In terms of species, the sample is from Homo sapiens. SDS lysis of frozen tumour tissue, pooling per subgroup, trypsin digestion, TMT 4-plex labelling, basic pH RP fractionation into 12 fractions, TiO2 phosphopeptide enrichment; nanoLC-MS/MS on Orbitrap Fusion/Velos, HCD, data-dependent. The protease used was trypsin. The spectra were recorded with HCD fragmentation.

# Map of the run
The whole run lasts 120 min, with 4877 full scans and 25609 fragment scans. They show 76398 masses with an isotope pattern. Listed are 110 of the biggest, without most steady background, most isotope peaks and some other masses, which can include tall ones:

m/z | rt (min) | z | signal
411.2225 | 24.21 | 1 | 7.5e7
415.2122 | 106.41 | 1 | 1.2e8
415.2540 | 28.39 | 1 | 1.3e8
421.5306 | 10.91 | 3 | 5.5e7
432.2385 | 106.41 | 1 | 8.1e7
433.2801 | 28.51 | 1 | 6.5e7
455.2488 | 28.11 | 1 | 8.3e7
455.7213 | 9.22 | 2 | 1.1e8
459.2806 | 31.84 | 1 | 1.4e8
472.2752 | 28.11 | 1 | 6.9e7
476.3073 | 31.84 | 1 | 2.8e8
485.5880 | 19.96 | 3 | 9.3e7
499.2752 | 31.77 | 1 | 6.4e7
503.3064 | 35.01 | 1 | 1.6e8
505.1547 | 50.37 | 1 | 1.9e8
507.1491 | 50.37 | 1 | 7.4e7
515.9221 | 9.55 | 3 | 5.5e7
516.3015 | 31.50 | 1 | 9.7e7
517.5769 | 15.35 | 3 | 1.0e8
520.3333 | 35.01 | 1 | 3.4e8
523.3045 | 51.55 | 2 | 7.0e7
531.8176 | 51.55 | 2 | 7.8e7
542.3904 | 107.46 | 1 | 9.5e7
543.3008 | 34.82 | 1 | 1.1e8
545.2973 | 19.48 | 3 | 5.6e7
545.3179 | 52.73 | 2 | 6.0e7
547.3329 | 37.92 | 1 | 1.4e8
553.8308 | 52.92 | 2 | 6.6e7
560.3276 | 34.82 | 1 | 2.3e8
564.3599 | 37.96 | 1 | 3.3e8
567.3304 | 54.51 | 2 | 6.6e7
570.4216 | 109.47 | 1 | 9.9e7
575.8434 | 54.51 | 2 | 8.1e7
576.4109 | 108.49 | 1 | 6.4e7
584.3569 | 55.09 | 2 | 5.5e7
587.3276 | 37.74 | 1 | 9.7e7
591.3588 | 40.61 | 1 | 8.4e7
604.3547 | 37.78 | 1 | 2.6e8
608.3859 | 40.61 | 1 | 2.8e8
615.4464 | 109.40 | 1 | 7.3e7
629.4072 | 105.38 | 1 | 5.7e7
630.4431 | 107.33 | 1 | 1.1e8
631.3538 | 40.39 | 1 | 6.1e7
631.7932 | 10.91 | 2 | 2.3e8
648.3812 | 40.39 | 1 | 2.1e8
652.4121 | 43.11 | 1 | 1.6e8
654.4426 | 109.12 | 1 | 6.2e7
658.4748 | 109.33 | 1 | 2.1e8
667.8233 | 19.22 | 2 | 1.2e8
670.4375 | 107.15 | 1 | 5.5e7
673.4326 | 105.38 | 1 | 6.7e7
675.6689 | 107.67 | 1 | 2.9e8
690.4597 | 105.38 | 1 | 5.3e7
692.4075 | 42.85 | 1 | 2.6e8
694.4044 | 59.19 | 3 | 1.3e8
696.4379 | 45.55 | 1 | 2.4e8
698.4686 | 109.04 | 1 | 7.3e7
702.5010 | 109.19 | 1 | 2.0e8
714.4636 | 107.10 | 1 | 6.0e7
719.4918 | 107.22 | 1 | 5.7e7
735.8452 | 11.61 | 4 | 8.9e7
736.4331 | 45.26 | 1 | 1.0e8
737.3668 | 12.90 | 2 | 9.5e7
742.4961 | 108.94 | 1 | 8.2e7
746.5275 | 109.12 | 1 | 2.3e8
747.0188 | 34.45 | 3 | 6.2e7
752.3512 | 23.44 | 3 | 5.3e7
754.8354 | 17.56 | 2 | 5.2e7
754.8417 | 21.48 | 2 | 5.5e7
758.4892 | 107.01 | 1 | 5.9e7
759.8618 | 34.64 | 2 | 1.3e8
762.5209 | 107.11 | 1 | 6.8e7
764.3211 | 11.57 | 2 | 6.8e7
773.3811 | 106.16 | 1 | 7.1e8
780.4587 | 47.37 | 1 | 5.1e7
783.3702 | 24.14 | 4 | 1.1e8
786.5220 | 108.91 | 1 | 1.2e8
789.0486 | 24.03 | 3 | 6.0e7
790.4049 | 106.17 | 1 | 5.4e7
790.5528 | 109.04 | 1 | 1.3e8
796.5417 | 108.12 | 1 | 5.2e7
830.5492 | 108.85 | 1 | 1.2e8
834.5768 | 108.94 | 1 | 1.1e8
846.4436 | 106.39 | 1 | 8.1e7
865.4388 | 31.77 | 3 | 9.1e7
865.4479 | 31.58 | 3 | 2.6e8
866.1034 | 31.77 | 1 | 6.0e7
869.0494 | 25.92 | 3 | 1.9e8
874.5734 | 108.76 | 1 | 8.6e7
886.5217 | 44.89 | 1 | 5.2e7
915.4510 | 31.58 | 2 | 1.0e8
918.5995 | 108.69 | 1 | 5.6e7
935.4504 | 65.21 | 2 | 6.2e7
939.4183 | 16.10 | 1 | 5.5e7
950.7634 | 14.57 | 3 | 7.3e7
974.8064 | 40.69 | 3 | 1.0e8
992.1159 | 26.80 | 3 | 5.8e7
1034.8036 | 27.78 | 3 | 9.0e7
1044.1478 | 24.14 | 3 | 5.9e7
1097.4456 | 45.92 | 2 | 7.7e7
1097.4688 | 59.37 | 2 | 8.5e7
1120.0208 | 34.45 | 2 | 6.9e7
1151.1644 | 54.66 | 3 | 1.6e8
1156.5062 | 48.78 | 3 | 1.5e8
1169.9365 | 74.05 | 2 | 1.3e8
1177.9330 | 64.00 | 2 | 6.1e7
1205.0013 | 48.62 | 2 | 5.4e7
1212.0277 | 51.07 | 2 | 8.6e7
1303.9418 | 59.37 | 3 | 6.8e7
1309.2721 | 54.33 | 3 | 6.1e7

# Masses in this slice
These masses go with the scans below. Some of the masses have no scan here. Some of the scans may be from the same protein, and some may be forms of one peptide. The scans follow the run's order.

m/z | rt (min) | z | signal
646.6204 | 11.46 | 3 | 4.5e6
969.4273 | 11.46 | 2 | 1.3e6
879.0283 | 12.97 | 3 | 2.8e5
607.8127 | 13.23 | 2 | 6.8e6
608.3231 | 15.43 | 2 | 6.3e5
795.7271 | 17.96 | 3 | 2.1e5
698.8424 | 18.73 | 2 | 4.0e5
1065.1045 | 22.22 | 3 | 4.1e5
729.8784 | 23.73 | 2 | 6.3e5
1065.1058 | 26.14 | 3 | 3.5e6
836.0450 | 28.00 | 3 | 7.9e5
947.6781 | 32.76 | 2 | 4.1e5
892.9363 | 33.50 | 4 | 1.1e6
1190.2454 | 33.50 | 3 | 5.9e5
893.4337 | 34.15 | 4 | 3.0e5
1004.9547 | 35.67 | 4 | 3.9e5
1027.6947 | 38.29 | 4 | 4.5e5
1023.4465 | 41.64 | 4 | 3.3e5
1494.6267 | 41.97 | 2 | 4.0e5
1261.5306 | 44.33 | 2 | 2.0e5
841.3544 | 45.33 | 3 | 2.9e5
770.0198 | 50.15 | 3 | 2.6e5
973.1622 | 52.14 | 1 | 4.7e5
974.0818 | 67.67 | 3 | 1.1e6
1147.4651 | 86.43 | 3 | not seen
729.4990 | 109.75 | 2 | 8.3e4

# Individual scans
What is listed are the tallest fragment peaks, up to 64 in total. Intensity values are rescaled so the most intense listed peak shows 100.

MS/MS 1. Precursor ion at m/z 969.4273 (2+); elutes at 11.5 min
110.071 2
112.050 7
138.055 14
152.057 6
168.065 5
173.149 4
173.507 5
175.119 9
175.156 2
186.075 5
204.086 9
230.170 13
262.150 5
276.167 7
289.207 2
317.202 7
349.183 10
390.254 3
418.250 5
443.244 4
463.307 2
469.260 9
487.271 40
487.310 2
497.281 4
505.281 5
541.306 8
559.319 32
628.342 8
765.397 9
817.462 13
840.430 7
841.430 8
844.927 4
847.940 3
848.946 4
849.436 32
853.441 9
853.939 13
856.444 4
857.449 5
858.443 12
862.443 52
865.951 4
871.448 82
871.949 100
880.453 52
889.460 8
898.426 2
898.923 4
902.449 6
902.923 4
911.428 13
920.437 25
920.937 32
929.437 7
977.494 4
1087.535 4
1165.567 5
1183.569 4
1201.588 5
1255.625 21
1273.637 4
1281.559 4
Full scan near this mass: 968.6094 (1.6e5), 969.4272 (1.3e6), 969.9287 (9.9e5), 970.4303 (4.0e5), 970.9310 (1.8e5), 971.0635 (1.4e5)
What each peak is: [(175.119, "y1"), (262.150, "y2"), (349.183, "y3"), (559.319, "y5"), (317.202, "b1"), (418.250, "b2"), (541.306, "y5-H2O"), (628.342, "y6-H3PO4"), (765.397, "y7-H3PO4"), (1087.535, "y10-H3PO4"), (1255.625, "y12-H3PO4"), (487.271, "b3-H3PO4"), (977.494, "b8-H3PO4"), (1281.559, "b10-H3PO4"), (289.207, "a1"), (390.254, "a2"), (920.437, "prec-H3PO4++"), (110.071, "imm. H"), (230.170, "cleaved tag"), (920.937, "prec-H3PO4++ 13C")]
Matches:
1) [TMT6plex]-STS[Phospho]PAGQHHS[Phospho]PISSR [98%]
Source protein: Zinc finger CCCH domain-containing protein 13 (ZC3H13, Q5T200)

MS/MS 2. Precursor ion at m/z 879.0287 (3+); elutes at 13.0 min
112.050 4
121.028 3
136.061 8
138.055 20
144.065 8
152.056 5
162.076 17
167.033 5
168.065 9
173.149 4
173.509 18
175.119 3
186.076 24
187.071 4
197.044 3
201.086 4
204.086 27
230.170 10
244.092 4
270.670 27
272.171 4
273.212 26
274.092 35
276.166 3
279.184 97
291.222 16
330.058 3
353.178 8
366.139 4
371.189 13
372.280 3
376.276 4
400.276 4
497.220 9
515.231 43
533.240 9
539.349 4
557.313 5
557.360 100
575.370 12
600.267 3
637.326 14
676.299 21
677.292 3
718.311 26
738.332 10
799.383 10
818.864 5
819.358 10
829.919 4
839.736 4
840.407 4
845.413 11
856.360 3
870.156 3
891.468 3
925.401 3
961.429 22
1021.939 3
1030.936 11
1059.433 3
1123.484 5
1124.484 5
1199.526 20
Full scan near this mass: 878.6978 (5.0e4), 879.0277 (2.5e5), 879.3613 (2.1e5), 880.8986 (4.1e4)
What each peak is: -
Matches: no confident match

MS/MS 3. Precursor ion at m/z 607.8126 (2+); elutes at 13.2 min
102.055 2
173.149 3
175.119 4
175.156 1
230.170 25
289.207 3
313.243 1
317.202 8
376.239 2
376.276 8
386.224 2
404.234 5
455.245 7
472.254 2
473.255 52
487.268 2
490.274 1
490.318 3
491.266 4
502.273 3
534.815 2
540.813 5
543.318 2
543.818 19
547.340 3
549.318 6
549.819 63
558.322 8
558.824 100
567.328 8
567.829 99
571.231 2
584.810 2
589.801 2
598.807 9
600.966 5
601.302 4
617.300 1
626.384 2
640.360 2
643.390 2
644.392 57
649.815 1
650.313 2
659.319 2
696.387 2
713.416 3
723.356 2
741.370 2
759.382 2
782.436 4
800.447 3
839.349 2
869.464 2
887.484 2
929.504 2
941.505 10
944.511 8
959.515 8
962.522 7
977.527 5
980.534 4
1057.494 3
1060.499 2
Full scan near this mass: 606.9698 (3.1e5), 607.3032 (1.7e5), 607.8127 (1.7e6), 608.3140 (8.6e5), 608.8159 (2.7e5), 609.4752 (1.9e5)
What each peak is: [(376.276, "y1"), (490.318, "y2"), (547.340, "y3"), (644.392, "y4"), (317.202, "b1"), (404.234, "b2"), (571.231, "b3"), (839.349, "b6"), (626.384, "y4-H2O"), (713.416, "y5-H3PO4"), (800.447, "y6-H3PO4"), (386.224, "b2-H2O"), (473.255, "b3-H3PO4"), (741.370, "b6-H3PO4"), (289.207, "a1"), (376.239, "a2"), (558.824, "prec-H3PO4++"), (598.807, "prec-H2O++"), (230.170, "cleaved tag")]
Matches:
1) [TMT6plex]-SSS[Phospho]PGNK[TMT6plex] [99%]
Source protein: Probable ATP-dependent RNA helicase DDX46 (DDX46, Q7L014)

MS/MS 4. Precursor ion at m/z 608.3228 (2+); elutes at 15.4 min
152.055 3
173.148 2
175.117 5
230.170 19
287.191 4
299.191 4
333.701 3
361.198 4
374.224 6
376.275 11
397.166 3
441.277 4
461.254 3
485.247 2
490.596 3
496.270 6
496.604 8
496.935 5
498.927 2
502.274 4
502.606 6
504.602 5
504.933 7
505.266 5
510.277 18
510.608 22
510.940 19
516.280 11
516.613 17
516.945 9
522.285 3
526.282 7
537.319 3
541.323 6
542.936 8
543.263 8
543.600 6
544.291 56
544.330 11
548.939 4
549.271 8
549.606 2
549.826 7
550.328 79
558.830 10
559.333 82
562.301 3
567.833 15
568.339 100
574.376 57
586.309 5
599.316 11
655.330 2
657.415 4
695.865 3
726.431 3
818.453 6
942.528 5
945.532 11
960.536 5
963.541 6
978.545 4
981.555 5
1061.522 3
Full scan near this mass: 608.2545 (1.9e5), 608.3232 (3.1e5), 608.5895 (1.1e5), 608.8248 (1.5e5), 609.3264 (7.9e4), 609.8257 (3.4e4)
What each peak is: -
Matches: none found

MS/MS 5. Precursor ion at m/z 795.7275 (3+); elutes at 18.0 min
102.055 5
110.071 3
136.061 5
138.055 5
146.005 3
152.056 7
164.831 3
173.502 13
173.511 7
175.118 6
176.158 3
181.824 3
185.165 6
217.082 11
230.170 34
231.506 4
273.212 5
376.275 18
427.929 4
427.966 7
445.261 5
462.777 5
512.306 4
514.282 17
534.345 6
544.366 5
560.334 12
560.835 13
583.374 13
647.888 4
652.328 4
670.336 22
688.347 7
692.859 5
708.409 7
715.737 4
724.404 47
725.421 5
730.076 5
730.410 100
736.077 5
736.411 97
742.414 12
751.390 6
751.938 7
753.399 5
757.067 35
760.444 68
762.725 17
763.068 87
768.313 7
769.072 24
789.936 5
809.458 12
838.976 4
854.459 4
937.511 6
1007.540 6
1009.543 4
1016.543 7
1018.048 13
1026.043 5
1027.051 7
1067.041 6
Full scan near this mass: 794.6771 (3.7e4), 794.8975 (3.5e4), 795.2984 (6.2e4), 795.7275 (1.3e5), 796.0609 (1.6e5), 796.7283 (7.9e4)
What each peak is: [(376.275, "y1"), (534.345, "y3"), (708.409, "y5"), (809.458, "y6"), (937.511, "y7"), (647.888, "y8++"), (760.444, "y10++"), (445.261, "b2"), (751.938, "y10-NH3++"), (514.282, "b3-H3PO4"), (768.313, "b5-H3PO4"), (763.068, "prec-H3PO4+++"), (583.374, "PQK[TMT6plex] internal"), (230.170, "cleaved tag")]
Matches:
1) [TMT6plex]-SQS[Phospho]SS[Phospho]PQK[TMT6plex]QTSSGTK[TMT6plex] [75%]
2) [TMT6plex]-SQSS[Phospho]S[Phospho]PQK[TMT6plex]QTSSGTK[TMT6plex] [15%]
3) [TMT6plex]-SQS[Phospho]S[Phospho]SPQK[TMT6plex]QTSSGTK[TMT6plex] [5%]
The doubt is over which residue is modified.
Source protein: Serine/arginine-rich splicing factor 12 (SRSF12, Q8WXF0)

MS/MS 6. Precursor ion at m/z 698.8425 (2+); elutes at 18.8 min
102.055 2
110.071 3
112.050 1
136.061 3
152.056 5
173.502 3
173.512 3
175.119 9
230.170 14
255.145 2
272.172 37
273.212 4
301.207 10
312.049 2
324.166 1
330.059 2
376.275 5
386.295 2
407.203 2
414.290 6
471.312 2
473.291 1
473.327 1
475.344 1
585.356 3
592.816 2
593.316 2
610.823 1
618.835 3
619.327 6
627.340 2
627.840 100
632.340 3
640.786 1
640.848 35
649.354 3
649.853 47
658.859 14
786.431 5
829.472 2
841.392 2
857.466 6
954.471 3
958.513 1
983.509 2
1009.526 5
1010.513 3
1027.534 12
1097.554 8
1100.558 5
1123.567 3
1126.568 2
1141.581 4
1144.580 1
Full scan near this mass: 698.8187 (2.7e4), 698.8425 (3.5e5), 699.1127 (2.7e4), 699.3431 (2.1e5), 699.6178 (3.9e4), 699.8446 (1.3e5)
What each peak is: [(175.119, "y1"), (272.172, "y2"), (301.207, "b1"), (414.290, "b2"), (471.312, "b3"), (585.356, "b4"), (786.431, "b6"), (857.466, "b7"), (958.513, "b8"), (255.145, "y2-NH3"), (1027.534, "b9-H3PO4"), (273.212, "a1"), (386.295, "a2"), (829.472, "a7"), (649.853, "prec-H3PO4++"), (230.170, "cleaved tag")]
Matches:
1) [TMT6plex]-AIGNNSATS[Phospho]PR [99%]
Source protein: TGF-beta-activated kinase 1 and MAP3K7-binding protein 2 (TAB2, Q9NYJ8)

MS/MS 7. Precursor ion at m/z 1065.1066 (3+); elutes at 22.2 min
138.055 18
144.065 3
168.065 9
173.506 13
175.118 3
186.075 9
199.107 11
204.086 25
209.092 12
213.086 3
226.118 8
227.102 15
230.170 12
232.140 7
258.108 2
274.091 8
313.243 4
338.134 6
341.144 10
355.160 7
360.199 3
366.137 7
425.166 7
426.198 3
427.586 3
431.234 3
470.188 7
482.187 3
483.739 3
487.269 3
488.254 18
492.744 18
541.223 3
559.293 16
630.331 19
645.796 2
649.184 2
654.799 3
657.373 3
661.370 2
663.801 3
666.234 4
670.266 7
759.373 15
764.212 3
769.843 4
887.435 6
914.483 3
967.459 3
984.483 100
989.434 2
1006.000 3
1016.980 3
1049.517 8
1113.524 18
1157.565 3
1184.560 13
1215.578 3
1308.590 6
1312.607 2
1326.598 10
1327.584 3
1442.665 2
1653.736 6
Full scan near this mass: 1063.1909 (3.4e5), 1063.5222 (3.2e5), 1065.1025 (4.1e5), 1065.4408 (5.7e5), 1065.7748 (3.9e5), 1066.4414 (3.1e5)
What each peak is: [(175.118, "y1"), (232.140, "y2"), (360.199, "y3"), (431.234, "y4"), (488.254, "y5"), (559.293, "y6"), (630.331, "y7"), (759.373, "y8"), (887.435, "y9"), (984.483, "y10"), (492.744, "y10++"), (1113.524, "y11"), (1184.560, "y12"), (1653.736, "y16"), (1006.000, "y17++"), (1049.517, "y18++"), (1157.565, "y20++"), (144.065, "b1"), (967.459, "y10-NH3"), (483.739, "y10-H2O++"), (769.843, "y15-H2O++"), (227.102, "b2-H3PO4"), (213.086, "PD internal"), (226.118, "PQ internal"), (258.108, "QE internal"), (341.144, "PDQ internal"), (355.160, "EPQ internal"), (426.198, "AEPQ internal"), (470.188, "PDQE internal"), (541.223, "PDQEA internal"), (657.373, "SK[TMT6plex]PD internal"), (661.370, "SESK[TMT6plex] internal"), (670.266, "PDQEAE internal"), (230.170, "cleaved tag")]
Matches:
1) [Acetyl]-TT[Phospho]ES[Phospho]GSDSESK[TMT6plex]PDQEAEPQEAAGAQGR [25%]
2) [Acetyl]-TT[Phospho]ESGS[Phospho]DSESK[TMT6plex]PDQEAEPQEAAGAQGR [25%]
3) [Acetyl]-TTES[Phospho]GS[Phospho]DSESK[TMT6plex]PDQEAEPQEAAGAQGR [20%]
4) [Acetyl]-T[Phospho]TES[Phospho]GSDSESK[TMT6plex]PDQEAEPQEAAGAQGR [5%]
The doubt is over which residue is modified.
Source protein: Band 4.1-like protein 3 (EPB41L3, Q9Y2J2), if the peptide is right

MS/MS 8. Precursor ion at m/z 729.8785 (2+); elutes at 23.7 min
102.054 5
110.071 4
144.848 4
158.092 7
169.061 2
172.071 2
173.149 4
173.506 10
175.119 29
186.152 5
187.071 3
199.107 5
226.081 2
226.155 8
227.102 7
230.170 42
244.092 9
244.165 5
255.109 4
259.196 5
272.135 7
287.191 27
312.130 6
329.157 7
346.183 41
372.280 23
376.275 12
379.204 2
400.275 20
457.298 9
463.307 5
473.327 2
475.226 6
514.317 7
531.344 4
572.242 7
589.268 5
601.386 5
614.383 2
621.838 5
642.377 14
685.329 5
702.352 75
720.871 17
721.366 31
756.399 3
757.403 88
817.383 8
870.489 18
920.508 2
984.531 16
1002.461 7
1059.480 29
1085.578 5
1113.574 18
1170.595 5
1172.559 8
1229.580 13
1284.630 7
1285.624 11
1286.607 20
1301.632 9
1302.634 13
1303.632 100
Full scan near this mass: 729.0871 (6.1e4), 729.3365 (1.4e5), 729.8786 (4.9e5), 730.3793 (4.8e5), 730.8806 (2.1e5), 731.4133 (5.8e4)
What each peak is: [(175.119, "y1"), (346.183, "y3"), (475.226, "y4"), (589.268, "y5"), (702.352, "y6"), (817.383, "y7"), (1002.461, "y9"), (1059.480, "y10"), (1172.559, "y11"), (287.191, "b1"), (400.275, "b2"), (457.298, "b3"), (514.317, "b4"), (642.377, "b5"), (757.403, "b6"), (870.489, "b7"), (984.531, "b8"), (1113.574, "b9"), (1170.595, "b10"), (1284.630, "b11"), (158.092, "y1-NH3"), (272.135, "y2-NH3"), (329.157, "y3-NH3"), (572.242, "y5-NH3"), (685.329, "y6-NH3"), (259.196, "a1"), (372.280, "a2"), (614.383, "a5"), (1085.578, "a9"), (720.871, "prec-H2O++"), (721.366, "prec-NH3++"), (169.061, "EG-H2O internal"), (172.071, "GN internal"), (187.071, "EG internal"), (244.092, "QD internal"), (102.054, "imm. E"), (230.170, "cleaved tag"), (1285.624, "b11 13C")]
Matches:
1) [TMT6plex]-GIGGQDLNEGNR [99%]
Source protein: Plastin-2 (LCP1, P13796)

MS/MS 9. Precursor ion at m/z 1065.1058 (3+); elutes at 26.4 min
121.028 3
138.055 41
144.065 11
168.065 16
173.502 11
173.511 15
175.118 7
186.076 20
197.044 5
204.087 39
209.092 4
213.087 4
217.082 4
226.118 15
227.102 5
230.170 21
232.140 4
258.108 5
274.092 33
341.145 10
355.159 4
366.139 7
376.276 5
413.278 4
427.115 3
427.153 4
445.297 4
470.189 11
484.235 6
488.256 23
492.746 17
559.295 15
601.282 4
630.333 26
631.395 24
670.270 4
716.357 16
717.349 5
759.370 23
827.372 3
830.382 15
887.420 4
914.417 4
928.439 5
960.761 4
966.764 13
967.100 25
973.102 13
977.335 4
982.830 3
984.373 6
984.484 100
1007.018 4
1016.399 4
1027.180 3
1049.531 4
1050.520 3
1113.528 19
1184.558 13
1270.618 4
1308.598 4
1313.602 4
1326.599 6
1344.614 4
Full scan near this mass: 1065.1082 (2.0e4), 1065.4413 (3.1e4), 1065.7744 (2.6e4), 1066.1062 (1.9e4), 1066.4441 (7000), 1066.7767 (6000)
What each peak is: [(175.118, "y1"), (232.140, "y2"), (488.256, "y5"), (559.295, "y6"), (630.333, "y7"), (759.370, "y8"), (887.420, "y9"), (984.484, "y10"), (492.746, "y10++"), (1113.528, "y11"), (1184.558, "y12"), (1313.602, "y13"), (827.372, "y16++"), (1049.531, "y18++"), (144.065, "b1"), (484.235, "y10-NH3++"), (227.102, "b2-H2O"), (341.145, "PDQ internal"), (355.159, "EPQ internal"), (470.189, "PDQE internal"), (670.270, "PDQEAE internal"), (230.170, "cleaved tag")]
Matches:
1) [Acetyl]-TTES[Phospho]GSDS[Phospho]ESK[TMT6plex]PDQEAEPQEAAGAQGR [15%]
2) [Acetyl]-TTES[Phospho]GS[Phospho]DSESK[TMT6plex]PDQEAEPQEAAGAQGR [15%]
3) [Acetyl]-TT[Phospho]ES[Phospho]GSDSESK[TMT6plex]PDQEAEPQEAAGAQGR [10%]
4) [Acetyl]-TT[Phospho]ESGS[Phospho]DSESK[TMT6plex]PDQEAEPQEAAGAQGR [10%]
The doubt is over which residue is modified.
Source protein: Band 4.1-like protein 3 (EPB41L3, Q9Y2J2), if the peptide is right

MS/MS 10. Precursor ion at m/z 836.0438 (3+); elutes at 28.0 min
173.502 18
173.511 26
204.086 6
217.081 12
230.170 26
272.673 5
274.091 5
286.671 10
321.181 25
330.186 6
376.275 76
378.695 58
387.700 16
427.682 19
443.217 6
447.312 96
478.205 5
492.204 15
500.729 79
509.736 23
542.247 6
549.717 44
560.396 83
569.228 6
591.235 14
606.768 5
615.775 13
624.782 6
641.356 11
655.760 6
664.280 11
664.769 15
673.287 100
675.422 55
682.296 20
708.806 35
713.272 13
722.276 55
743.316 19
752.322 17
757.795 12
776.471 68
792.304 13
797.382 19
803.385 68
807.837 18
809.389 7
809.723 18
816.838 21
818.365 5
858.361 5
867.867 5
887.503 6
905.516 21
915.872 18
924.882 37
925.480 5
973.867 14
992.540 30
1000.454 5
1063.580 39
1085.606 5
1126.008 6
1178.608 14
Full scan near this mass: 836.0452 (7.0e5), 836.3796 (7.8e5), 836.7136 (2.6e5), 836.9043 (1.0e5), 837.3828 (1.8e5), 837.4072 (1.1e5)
What each peak is: [(376.275, "y1"), (447.312, "y2"), (560.396, "y3"), (675.422, "y4"), (776.471, "y5"), (905.516, "y6"), (992.540, "y7"), (1063.580, "y8"), (1178.608, "y9"), (286.671, "b3++"), (427.682, "b5++"), (492.204, "b6++"), (549.717, "b7++"), (664.769, "b9++"), (722.276, "b10++"), (757.795, "b11++"), (973.867, "b15++"), (887.503, "y6-H2O"), (641.356, "b4-H3PO4"), (321.181, "b4-H3PO4++"), (378.695, "b5-H3PO4++"), (443.217, "b6-H3PO4++"), (1000.454, "b7-H3PO4"), (500.729, "b7-H3PO4++"), (591.235, "b8-H2O++"), (615.775, "b9-H3PO4++"), (655.760, "b9-H2O++"), (673.287, "b10-H3PO4++"), (713.272, "b10-H2O++"), (708.806, "b11-H3PO4++"), (752.322, "b12-H3PO4++"), (792.304, "b12-H2O++"), (816.838, "b13-H3PO4++"), (924.882, "b15-H3PO4++"), (803.385, "prec-H3PO4+++"), (217.081, "DT internal"), (230.170, "cleaved tag")]
Matches:
1) [TMT6plex]-GRES[Phospho]DEDTEDASETDLAK[TMT6plex] [99%]
Source protein: Sin3 histone deacetylase corepressor complex component SDS3 (SUDS3, Q9H7L9)

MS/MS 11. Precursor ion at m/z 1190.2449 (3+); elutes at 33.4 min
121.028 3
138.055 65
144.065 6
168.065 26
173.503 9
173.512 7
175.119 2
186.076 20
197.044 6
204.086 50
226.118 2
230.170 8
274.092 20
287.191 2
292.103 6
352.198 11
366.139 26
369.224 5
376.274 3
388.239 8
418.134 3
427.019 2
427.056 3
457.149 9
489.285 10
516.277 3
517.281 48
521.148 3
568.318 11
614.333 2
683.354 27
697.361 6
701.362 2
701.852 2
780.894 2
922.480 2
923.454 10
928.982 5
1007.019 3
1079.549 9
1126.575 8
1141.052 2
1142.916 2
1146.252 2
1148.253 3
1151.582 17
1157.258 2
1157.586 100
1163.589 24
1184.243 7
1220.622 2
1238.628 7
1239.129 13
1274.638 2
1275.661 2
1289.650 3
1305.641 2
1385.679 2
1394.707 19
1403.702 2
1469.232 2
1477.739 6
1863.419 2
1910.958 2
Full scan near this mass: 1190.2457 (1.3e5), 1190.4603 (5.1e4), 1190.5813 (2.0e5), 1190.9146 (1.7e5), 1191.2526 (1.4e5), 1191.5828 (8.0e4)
What each peak is: [(175.119, "y1"), (369.224, "y3"), (568.318, "y5"), (697.361, "y6"), (923.454, "y8"), (1079.549, "y10"), (1305.641, "y12"), (701.852, "y13++"), (1910.958, "y19"), (1238.628, "y24++"), (1394.707, "y28++"), (287.191, "b1"), (388.239, "b2"), (517.281, "b3"), (614.333, "b4"), (352.198, "y3-NH3"), (1385.679, "y13-NH3"), (1477.739, "y30-H3PO4++"), (683.354, "b5-H3PO4"), (780.894, "b14-H3PO4++"), (922.480, "b17-H3PO4++"), (489.285, "a3"), (1157.586, "prec-H3PO4+++"), (1184.243, "prec-H2O+++"), (226.118, "PQ internal"), (230.170, "cleaved tag"), (1239.129, "y24++ 13C")]
Matches:
1) [TMT6plex]-GTEPS[Phospho]PGGTPQPSRPVSPAGPPEGVPEEAQPPR [80%]
2) [TMT6plex]-GTEPSPGGT[Phospho]PQPSRPVSPAGPPEGVPEEAQPPR [15%]
The doubt is over which residue is modified.
Source protein: B-cell CLL/lymphoma 7 protein family member C (BCL7C, Q8WUZ0)

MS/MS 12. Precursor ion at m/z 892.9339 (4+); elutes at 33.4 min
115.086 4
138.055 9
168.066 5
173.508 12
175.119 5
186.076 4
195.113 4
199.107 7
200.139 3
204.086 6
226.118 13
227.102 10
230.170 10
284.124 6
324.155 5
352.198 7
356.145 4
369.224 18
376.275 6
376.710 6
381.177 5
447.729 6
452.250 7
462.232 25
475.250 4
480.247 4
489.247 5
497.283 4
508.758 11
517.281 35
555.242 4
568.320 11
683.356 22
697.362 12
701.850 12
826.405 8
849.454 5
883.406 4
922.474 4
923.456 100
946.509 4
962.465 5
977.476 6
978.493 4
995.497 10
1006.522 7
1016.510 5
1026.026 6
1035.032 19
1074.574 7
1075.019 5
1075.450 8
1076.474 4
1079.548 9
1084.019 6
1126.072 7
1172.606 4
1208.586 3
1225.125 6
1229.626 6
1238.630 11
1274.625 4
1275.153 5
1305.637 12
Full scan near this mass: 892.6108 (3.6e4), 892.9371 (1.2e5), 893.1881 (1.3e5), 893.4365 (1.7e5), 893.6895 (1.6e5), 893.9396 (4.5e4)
What each peak is: [(175.119, "y1"), (369.224, "y3"), (497.283, "y4"), (568.320, "y5"), (697.362, "y6"), (826.405, "y7"), (923.456, "y8"), (462.232, "y8++"), (1079.548, "y10"), (1208.586, "y11"), (1305.637, "y12"), (701.850, "y13++"), (1126.072, "y22++"), (1238.630, "y24++"), (517.281, "b3"), (1084.019, "b20++"), (352.198, "y3-NH3"), (1229.626, "y24-H2O++"), (683.356, "b5-H3PO4"), (995.497, "b9-H3PO4"), (922.474, "b17-H3PO4++"), (962.465, "b17-H2O++"), (1006.522, "b19-H3PO4++"), (1035.032, "b20-H3PO4++"), (1075.019, "b20-H2O++"), (1225.125, "b24-H3PO4++"), (195.113, "PP internal"), (199.107, "TP internal"), (226.118, "PQ internal"), (227.102, "EP internal"), (284.124, "PEG internal"), (324.155, "PPE internal"), (356.145, "PEE internal"), (381.177, "GPPE internal"), (452.250, "PVSPA internal"), (480.247, "PPEGV internal"), (555.242, "PEEAQ internal"), (230.170, "cleaved tag")]
Matches:
1) [TMT6plex]-GTEPS[Phospho]PGGTPQPSRPVSPAGPPEGVPEEAQPPR [95%]
Source protein: B-cell CLL/lymphoma 7 protein family member C (BCL7C, Q8WUZ0)

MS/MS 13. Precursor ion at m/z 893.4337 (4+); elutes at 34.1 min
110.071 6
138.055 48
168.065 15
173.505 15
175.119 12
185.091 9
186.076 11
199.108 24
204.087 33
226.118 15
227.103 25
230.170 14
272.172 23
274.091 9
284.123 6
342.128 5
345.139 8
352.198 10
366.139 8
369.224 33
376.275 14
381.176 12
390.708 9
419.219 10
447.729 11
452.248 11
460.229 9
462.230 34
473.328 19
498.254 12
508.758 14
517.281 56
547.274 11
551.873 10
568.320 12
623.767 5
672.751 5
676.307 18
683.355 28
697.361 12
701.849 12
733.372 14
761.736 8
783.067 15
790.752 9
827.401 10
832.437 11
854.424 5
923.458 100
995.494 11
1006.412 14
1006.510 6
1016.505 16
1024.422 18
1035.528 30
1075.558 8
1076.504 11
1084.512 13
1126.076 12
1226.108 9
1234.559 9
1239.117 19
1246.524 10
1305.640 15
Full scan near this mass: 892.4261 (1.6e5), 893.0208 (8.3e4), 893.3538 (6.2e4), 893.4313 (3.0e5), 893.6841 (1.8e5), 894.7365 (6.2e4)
What each peak is: [(175.119, "y1"), (272.172, "y2"), (369.224, "y3"), (568.320, "y5"), (697.361, "y6"), (923.458, "y8"), (462.230, "y8++"), (1305.640, "y12"), (701.849, "y13++"), (1126.076, "y22++"), (1239.117, "y24++"), (517.281, "b3"), (1084.512, "b20++"), (352.198, "y3-NH3"), (683.355, "b5-H3PO4"), (995.494, "b9-H3PO4"), (1035.528, "b20-H3PO4++"), (185.091, "PS internal"), (199.108, "TP internal"), (226.118, "QP internal"), (227.103, "EP internal"), (284.123, "PEG internal"), (381.176, "GPPE internal"), (452.248, "PVSPA internal"), (230.170, "cleaved tag")]
Matches:
1) [TMT6plex]-GTEPS[Phospho]PGGTPQ[Deamidated]PSRPVSPAGPPEGVPEEAQPPR selected as M+1 [90%]
Source protein: B-cell CLL/lymphoma 7 protein family member C (BCL7C, Q8WUZ0)

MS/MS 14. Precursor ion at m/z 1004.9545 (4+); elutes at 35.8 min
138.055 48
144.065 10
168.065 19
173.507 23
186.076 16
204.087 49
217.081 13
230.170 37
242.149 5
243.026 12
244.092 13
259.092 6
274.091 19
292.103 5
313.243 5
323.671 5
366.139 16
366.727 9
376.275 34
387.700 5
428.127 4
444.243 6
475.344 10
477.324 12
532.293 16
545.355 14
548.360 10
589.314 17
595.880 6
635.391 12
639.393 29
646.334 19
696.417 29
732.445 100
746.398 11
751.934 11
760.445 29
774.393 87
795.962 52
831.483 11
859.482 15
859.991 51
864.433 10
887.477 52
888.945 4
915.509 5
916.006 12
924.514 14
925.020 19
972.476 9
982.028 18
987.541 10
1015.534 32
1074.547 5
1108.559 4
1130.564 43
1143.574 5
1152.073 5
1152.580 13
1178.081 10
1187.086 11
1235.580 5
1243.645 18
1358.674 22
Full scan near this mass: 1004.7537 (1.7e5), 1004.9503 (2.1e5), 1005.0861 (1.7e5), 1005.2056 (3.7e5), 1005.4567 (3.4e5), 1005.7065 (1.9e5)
What each peak is: [(376.275, "y1"), (477.324, "y2"), (548.360, "y3"), (635.391, "y4"), (732.445, "y5"), (366.727, "y5++"), (545.355, "y6++"), (595.880, "y7++"), (639.393, "y8++"), (696.417, "y9++"), (760.445, "y10++"), (795.962, "y11++"), (831.483, "y12++"), (859.991, "y13++"), (924.514, "y14++"), (982.028, "y15++"), (532.293, "b4"), (589.314, "b5"), (646.334, "b6"), (774.393, "b7"), (887.477, "b8"), (1015.534, "b9"), (1130.564, "b10"), (1243.645, "b11"), (1358.674, "b12"), (751.934, "y10-NH3++"), (915.509, "y14-H2O++"), (916.006, "y14-NH3++"), (1074.547, "y17-NH3++"), (746.398, "a7"), (859.482, "a8"), (987.541, "a9"), (242.149, "QL internal"), (244.092, "QD internal"), (230.170, "cleaved tag"), (925.020, "y14++ 13C")]
Matches:
1) [TMT6plex]-GTGSGGQLQDLDC[Carbamidomethyl]S[Phospho]S[Phospho]SDDEGAAQNSTK[TMT6plex]PSATK[TMT6plex] [35%]
2) [TMT6plex]-GTGSGGQLQDLDC[Carbamidomethyl]SS[Phospho]S[Phospho]DDEGAAQNSTK[TMT6plex]PSATK[TMT6plex] [35%]
3) [TMT6plex]-GTGSGGQLQDLDC[Carbamidomethyl]S[Phospho]SS[Phospho]DDEGAAQNSTK[TMT6plex]PSATK[TMT6plex] [30%]
The doubt is over which residue is modified.
Source protein: Signal recognition particle receptor subunit alpha (SRPRA, P08240)

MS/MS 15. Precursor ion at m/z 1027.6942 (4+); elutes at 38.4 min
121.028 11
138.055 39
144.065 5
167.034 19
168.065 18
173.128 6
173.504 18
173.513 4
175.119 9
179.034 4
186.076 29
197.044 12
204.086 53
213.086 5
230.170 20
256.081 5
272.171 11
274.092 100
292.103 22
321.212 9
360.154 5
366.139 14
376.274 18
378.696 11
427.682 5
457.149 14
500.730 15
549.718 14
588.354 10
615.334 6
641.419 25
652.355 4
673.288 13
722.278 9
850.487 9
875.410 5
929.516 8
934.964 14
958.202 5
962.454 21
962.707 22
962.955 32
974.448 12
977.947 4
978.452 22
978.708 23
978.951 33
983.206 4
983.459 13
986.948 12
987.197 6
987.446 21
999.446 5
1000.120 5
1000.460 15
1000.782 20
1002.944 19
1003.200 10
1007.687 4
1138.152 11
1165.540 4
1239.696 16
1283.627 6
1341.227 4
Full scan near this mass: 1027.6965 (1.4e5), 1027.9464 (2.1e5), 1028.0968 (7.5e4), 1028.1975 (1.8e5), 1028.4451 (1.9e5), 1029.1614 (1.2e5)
What each peak is: [(376.274, "y1"), (652.355, "y3"), (427.682, "b5++"), (549.718, "b7++"), (722.278, "b10++"), (588.354, "y3-CH4SO"), (850.487, "y5-CH4SO"), (1283.627, "y18-H3PO4++"), (378.696, "b5-H3PO4++"), (1000.460, "b7-H3PO4"), (500.730, "b7-H3PO4++"), (673.288, "b10-H3PO4++"), (1002.944, "prec-H3PO4++++"), (230.170, "cleaved tag"), (1003.200, "prec-H3PO4++++ 13C")]
Matches:
1) [TMT6plex]-GRES[Phospho]DEDTEDAS[Phospho]ETDLAK[TMT6plex]HDEEDYVEM[Oxidation]K[TMT6plex] selected as M+1 [30%]
2) [TMT6plex]-GRES[Phospho]DEDTEDASET[Phospho]DLAK[TMT6plex]HDEEDYVEM[Oxidation]K[TMT6plex] selected as M+1 [20%]
3) [TMT6plex]-GRES[Phospho]DEDTEDASETDLAK[TMT6plex]HDEEDY[Phospho]VEM[Oxidation]K[TMT6plex] selected as M+1 [10%]
The doubt is over which residue is modified.
Source protein: Sin3 histone deacetylase corepressor complex component SDS3 (SUDS3, Q9H7L9), if the peptide is right

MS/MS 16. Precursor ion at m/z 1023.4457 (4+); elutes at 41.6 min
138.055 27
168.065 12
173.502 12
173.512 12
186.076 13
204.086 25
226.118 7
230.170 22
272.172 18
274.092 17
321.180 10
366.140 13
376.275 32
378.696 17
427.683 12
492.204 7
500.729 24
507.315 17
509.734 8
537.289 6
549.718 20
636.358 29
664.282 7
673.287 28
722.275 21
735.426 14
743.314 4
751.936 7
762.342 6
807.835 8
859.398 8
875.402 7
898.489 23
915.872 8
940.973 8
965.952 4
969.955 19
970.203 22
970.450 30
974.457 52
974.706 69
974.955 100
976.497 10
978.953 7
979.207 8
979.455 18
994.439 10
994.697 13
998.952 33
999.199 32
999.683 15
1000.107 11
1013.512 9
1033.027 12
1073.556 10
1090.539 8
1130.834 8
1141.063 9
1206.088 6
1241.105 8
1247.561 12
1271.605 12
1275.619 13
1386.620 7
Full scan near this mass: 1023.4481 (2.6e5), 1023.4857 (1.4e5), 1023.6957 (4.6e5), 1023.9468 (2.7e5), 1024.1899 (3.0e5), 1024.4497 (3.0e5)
Relative to scan 10, the neutral mass is about 1584.64 Da heavier. The peaks in common include scan 10's b5++, b6++, b7++, b10++ and y1.
What each peak is: [(376.275, "y1"), (507.315, "y2"), (636.358, "y3"), (735.426, "y4"), (898.489, "y5"), (1013.512, "y6"), (1271.605, "y8"), (1386.620, "y9"), (762.342, "y10++"), (940.973, "y11++"), (976.497, "y12++"), (1033.027, "y13++"), (1090.539, "y14++"), (1141.063, "y15++"), (427.683, "b5++"), (492.204, "b6++"), (549.718, "b7++"), (722.275, "b10++"), (1275.619, "y18-H3PO4++"), (321.180, "b4-H3PO4++"), (378.696, "b5-H3PO4++"), (500.729, "b7-H3PO4++"), (673.287, "b10-H3PO4++"), (998.952, "prec-H3PO4++++"), (230.170, "cleaved tag"), (999.199, "prec-H3PO4++++ 13C")]
Matches:
1) [TMT6plex]-GRES[Phospho]DEDTEDAS[Phospho]ETDLAK[TMT6plex]HDEEDYVEMK[TMT6plex] [70%]
2) [TMT6plex]-GRES[Phospho]DEDTEDASET[Phospho]DLAK[TMT6plex]HDEEDYVEMK[TMT6plex] [25%]
The doubt is over which residue is modified.
Source protein: Sin3 histone deacetylase corepressor complex component SDS3 (SUDS3, Q9H7L9)

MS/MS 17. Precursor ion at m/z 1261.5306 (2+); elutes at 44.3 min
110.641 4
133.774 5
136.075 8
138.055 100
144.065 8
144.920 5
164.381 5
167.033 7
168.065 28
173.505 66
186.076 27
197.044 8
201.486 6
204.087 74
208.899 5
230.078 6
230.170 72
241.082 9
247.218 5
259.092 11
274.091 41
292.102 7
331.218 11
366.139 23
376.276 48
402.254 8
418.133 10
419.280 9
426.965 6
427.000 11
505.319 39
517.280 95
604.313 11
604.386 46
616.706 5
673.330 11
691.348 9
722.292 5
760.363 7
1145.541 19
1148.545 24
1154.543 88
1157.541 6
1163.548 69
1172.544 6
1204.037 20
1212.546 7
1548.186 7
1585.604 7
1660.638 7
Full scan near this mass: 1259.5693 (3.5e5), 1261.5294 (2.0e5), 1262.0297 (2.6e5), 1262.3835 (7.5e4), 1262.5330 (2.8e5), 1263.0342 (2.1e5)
What each peak is: [(376.276, "y1"), (505.319, "y2"), (604.386, "y3"), (331.218, "b1"), (402.254, "b2"), (517.280, "b3"), (604.313, "b4"), (691.348, "b5"), (673.330, "b5-H2O"), (760.363, "b6-H3PO4"), (1212.546, "prec-H3PO4++"), (136.075, "imm. Y"), (230.170, "cleaved tag")]
Matches:
1) [TMT6plex]-TADSSS[Phospho]S[Phospho]EDEEEYVVEK[TMT6plex] [65%]
2) [TMT6plex]-TADSSS[Phospho]SEDEEEY[Phospho]VVEK[TMT6plex] [15%]
3) [TMT6plex]-TADSS[Phospho]SS[Phospho]EDEEEYVVEK[TMT6plex] [10%]
4) [TMT6plex]-TADSSSS[Phospho]EDEEEY[Phospho]VVEK[TMT6plex] [5%]
The doubt is over which residue is modified.
Source protein: Chromobox protein homolog 5 (CBX5, P45973)

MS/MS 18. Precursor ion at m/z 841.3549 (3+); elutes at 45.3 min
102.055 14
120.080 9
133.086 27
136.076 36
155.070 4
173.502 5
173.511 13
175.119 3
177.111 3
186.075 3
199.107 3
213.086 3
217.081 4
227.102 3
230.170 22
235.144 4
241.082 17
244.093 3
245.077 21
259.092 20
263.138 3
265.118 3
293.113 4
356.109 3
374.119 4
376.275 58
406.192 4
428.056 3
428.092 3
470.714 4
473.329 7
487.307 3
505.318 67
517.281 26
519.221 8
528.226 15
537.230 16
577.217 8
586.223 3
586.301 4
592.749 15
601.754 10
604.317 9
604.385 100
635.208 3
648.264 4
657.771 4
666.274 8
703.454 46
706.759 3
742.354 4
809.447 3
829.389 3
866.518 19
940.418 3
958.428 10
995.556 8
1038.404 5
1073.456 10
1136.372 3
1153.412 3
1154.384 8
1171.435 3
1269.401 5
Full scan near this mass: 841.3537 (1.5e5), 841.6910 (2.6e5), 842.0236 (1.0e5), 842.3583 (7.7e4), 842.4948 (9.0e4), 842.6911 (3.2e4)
What each peak is: [(376.275, "y1"), (505.318, "y2"), (604.385, "y3"), (703.454, "y4"), (866.518, "y5"), (995.556, "y6"), (517.281, "b3"), (604.317, "b4"), (1154.384, "b8"), (1269.401, "b9"), (487.307, "y2-H2O"), (586.301, "b4-H2O"), (1136.372, "b8-H2O"), (1171.435, "b9-H3PO4"), (217.081, "SE internal"), (235.144, "YV-CO internal"), (241.082, "EE-H2O internal"), (245.077, "ED internal"), (259.092, "EE internal"), (263.138, "YV internal"), (265.118, "EY-CO internal"), (293.113, "EY internal"), (356.109, "EDE-H2O internal"), (374.119, "EDE internal"), (102.055, "imm. E"), (136.076, "imm. Y"), (230.170, "cleaved tag")]
Matches:
1) [TMT6plex]-TADSS[Phospho]S[Phospho]SEDEEEYVVEK[TMT6plex] [60%]
2) [TMT6plex]-TADSS[Phospho]SS[Phospho]EDEEEYVVEK[TMT6plex] [15%]
3) [TMT6plex]-TADSSS[Phospho]S[Phospho]EDEEEYVVEK[TMT6plex] [10%]
4) [TMT6plex]-TADS[Phospho]SS[Phospho]SEDEEEYVVEK[TMT6plex] [5%]
The doubt is over which residue is modified.
Source protein: Chromobox protein homolog 5 (CBX5, P45973)

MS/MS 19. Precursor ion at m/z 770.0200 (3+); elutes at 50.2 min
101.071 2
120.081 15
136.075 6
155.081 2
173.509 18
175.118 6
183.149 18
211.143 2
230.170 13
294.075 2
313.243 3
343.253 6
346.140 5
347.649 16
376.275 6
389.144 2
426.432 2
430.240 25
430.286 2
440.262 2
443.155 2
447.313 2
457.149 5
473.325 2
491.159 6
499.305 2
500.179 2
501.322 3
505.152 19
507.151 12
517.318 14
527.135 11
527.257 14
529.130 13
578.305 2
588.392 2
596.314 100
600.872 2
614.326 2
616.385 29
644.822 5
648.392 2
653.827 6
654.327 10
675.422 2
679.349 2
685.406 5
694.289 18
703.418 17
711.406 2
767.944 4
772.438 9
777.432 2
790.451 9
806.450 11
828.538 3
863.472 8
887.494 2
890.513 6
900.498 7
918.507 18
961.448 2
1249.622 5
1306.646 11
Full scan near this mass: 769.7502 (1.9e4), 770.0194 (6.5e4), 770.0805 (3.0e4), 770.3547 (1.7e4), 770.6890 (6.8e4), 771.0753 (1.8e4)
What each peak is: [(175.118, "y1"), (430.240, "y4"), (694.289, "y6"), (347.649, "y6++"), (961.448, "y9"), (343.253, "b1"), (430.286, "b2"), (517.318, "b3"), (616.385, "b4"), (703.418, "b5"), (790.451, "b6"), (918.507, "b7"), (596.314, "y6-H3PO4"), (806.450, "y8-H3PO4"), (863.472, "y9-H3PO4"), (499.305, "b3-H2O"), (685.406, "b5-H2O"), (772.438, "b6-H2O"), (900.498, "b7-H2O"), (1249.622, "b10-H3PO4"), (1306.646, "b11-H3PO4"), (588.392, "a4"), (675.422, "a5"), (890.513, "a7"), (155.081, "GP internal"), (183.149, "PI-CO internal"), (211.143, "PI internal"), (101.071, "imm. Q"), (120.081, "imm. F"), (230.170, "cleaved tag")]
Matches:
1) [TMT6plex]-ISSVSSQFS[Phospho]DGPIPS[Phospho]PSAR [98%]
Source protein: Receptor-type tyrosine-protein phosphatase N2 (PTPRN2, Q92932)

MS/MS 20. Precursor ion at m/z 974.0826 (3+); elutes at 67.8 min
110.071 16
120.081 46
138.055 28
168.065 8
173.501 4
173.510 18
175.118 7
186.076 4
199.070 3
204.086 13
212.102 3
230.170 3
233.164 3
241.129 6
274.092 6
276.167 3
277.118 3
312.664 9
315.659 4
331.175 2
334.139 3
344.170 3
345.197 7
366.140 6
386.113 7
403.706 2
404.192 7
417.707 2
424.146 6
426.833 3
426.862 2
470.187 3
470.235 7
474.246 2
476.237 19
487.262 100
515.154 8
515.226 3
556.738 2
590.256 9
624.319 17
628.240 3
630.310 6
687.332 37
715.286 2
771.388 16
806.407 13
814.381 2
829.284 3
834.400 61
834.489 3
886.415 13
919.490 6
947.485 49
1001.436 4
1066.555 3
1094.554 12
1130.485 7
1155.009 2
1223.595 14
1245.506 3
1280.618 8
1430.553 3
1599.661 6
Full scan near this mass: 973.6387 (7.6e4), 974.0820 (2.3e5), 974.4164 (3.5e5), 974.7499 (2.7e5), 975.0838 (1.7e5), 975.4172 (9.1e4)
What each peak is: [(175.118, "y1"), (276.167, "y2"), (487.262, "y4"), (624.319, "y5"), (312.664, "y5++"), (771.388, "y6"), (886.415, "y7"), (1001.436, "y8"), (1130.485, "y9"), (1245.506, "y10"), (345.197, "b1"), (476.237, "b2"), (630.310, "b4"), (687.332, "b5"), (834.400, "b6"), (947.485, "b7"), (1094.554, "b8"), (1223.595, "b9"), (1280.618, "b10"), (470.235, "y4-NH3"), (556.738, "y9-H2O++"), (715.286, "y12-H3PO4++"), (1599.661, "y14-H3PO4"), (806.407, "a6"), (919.490, "a7"), (1066.555, "a8"), (212.102, "PN internal"), (277.118, "FE internal"), (334.139, "FEG internal"), (110.071, "imm. H"), (120.081, "imm. F"), (230.170, "cleaved tag")]
Matches:
1) [TMT6plex]-DMPGGFLFEGLS[Phospho]DDEDDFHPNTR [99%]
Source protein: Ubiquitin-like protein 7 (UBL7, Q96S82)

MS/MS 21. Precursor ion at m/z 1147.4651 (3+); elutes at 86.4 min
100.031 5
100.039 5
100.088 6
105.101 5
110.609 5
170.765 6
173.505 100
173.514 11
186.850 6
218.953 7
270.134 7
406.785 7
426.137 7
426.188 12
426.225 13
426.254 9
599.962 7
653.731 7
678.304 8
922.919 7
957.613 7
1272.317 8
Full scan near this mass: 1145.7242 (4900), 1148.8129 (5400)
What each peak is: -
Matches: unassigned

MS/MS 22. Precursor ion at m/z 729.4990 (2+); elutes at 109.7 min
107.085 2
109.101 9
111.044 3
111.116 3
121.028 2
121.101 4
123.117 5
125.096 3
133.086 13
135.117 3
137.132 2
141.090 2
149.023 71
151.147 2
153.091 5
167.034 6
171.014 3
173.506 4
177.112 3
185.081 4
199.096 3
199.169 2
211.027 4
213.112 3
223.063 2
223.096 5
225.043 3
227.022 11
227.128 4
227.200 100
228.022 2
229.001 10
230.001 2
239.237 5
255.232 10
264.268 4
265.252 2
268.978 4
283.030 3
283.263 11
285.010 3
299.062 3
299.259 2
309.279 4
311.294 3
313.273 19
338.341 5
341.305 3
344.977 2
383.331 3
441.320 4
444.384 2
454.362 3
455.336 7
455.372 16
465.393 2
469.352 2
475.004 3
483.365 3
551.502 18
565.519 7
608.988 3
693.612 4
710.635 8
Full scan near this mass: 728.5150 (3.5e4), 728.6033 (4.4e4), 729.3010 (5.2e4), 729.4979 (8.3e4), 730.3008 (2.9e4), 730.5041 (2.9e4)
What each peak is: -
Matches: not identified

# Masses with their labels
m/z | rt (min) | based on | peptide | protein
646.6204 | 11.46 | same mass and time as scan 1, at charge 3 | [TMT6plex]-STS[Phospho]PAGQHHS[Phospho]PISSR | ZC3H13
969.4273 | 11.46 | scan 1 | [TMT6plex]-STS[Phospho]PAGQHHS[Phospho]PISSR | ZC3H13
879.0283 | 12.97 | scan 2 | not assigned | -
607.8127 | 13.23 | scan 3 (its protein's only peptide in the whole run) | [TMT6plex]-SSS[Phospho]PGNK[TMT6plex] | DDX46 (rests on one peptide)
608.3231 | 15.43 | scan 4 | not assigned | -
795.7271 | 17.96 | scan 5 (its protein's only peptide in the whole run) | [TMT6plex]-SQS[Phospho]SS[Phospho]PQK[TMT6plex]QTSSGTK[TMT6plex] (site uncertain) | SRSF12 (rests on one peptide)
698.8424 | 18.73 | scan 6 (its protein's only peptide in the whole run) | [TMT6plex]-AIGNNSATS[Phospho]PR | TAB2 (rests on one peptide)
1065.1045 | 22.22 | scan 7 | [Acetyl]-TT[Phospho]ES[Phospho]GSDSESK[TMT6plex]PDQEAEPQEAAGAQGR (only a guess) | EPB41L3, if the peptide is right
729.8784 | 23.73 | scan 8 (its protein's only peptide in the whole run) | [TMT6plex]-GIGGQDLNEGNR | LCP1 (rests on one peptide)
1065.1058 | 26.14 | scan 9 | [Acetyl]-TTES[Phospho]GSDS[Phospho]ESK[TMT6plex]PDQEAEPQEAAGAQGR (only a guess) | EPB41L3, if the peptide is right
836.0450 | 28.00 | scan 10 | [TMT6plex]-GRES[Phospho]DEDTEDASETDLAK[TMT6plex] | SUDS3
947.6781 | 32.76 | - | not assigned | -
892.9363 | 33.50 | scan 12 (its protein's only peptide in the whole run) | [TMT6plex]-GTEPS[Phospho]PGGTPQPSRPVSPAGPPEGVPEEAQPPR | BCL7C (rests on one peptide)
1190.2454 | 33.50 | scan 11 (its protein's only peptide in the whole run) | [TMT6plex]-GTEPS[Phospho]PGGTPQPSRPVSPAGPPEGVPEEAQPPR (site uncertain) | BCL7C (rests on one peptide)
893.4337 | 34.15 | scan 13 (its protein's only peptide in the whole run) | [TMT6plex]-GTEPS[Phospho]PGGTPQ[Deamidated]PSRPVSPAGPPEGVPEEAQPPR selected as M+1 | BCL7C (rests on one peptide)
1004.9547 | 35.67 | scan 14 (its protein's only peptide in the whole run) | [TMT6plex]-GTGSGGQLQDLDC[Carbamidomethyl]S[Phospho]S[Phospho]SDDEGAAQNSTK[TMT6plex]PSATK[TMT6plex] (site uncertain) | SRPRA (rests on one peptide)
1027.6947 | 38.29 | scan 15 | [TMT6plex]-GRES[Phospho]DEDTEDAS[Phospho]ETDLAK[TMT6plex]HDEEDYVEM[Oxidation]K[TMT6plex] selected as M+1 (only a guess) | SUDS3, if the peptide is right
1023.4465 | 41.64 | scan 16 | [TMT6plex]-GRES[Phospho]DEDTEDAS[Phospho]ETDLAK[TMT6plex]HDEEDYVEMK[TMT6plex] (site uncertain) | SUDS3
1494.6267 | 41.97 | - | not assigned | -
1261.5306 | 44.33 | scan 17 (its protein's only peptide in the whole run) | [TMT6plex]-TADSSS[Phospho]S[Phospho]EDEEEYVVEK[TMT6plex] (site uncertain) | CBX5 (rests on one peptide)
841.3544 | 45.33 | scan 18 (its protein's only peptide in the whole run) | [TMT6plex]-TADSS[Phospho]S[Phospho]SEDEEEYVVEK[TMT6plex] (site uncertain) | CBX5 (rests on one peptide)
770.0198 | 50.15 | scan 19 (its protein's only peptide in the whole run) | [TMT6plex]-ISSVSSQFS[Phospho]DGPIPS[Phospho]PSAR | PTPRN2 (rests on one peptide)
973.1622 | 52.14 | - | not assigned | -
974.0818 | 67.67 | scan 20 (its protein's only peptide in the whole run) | [TMT6plex]-DMPGGFLFEGLS[Phospho]DDEDDFHPNTR | UBL7 (rests on one peptide)
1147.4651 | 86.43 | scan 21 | not assigned | -
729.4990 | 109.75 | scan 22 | not assigned | -

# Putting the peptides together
- Scans 10 and 16: 2 peptides of Sin3 histone deacetylase corepressor complex component SDS3 (SUDS3, Q9H7L9). These scans cover residues 42-69 of its 328 residues. Scan 15 may belong here too.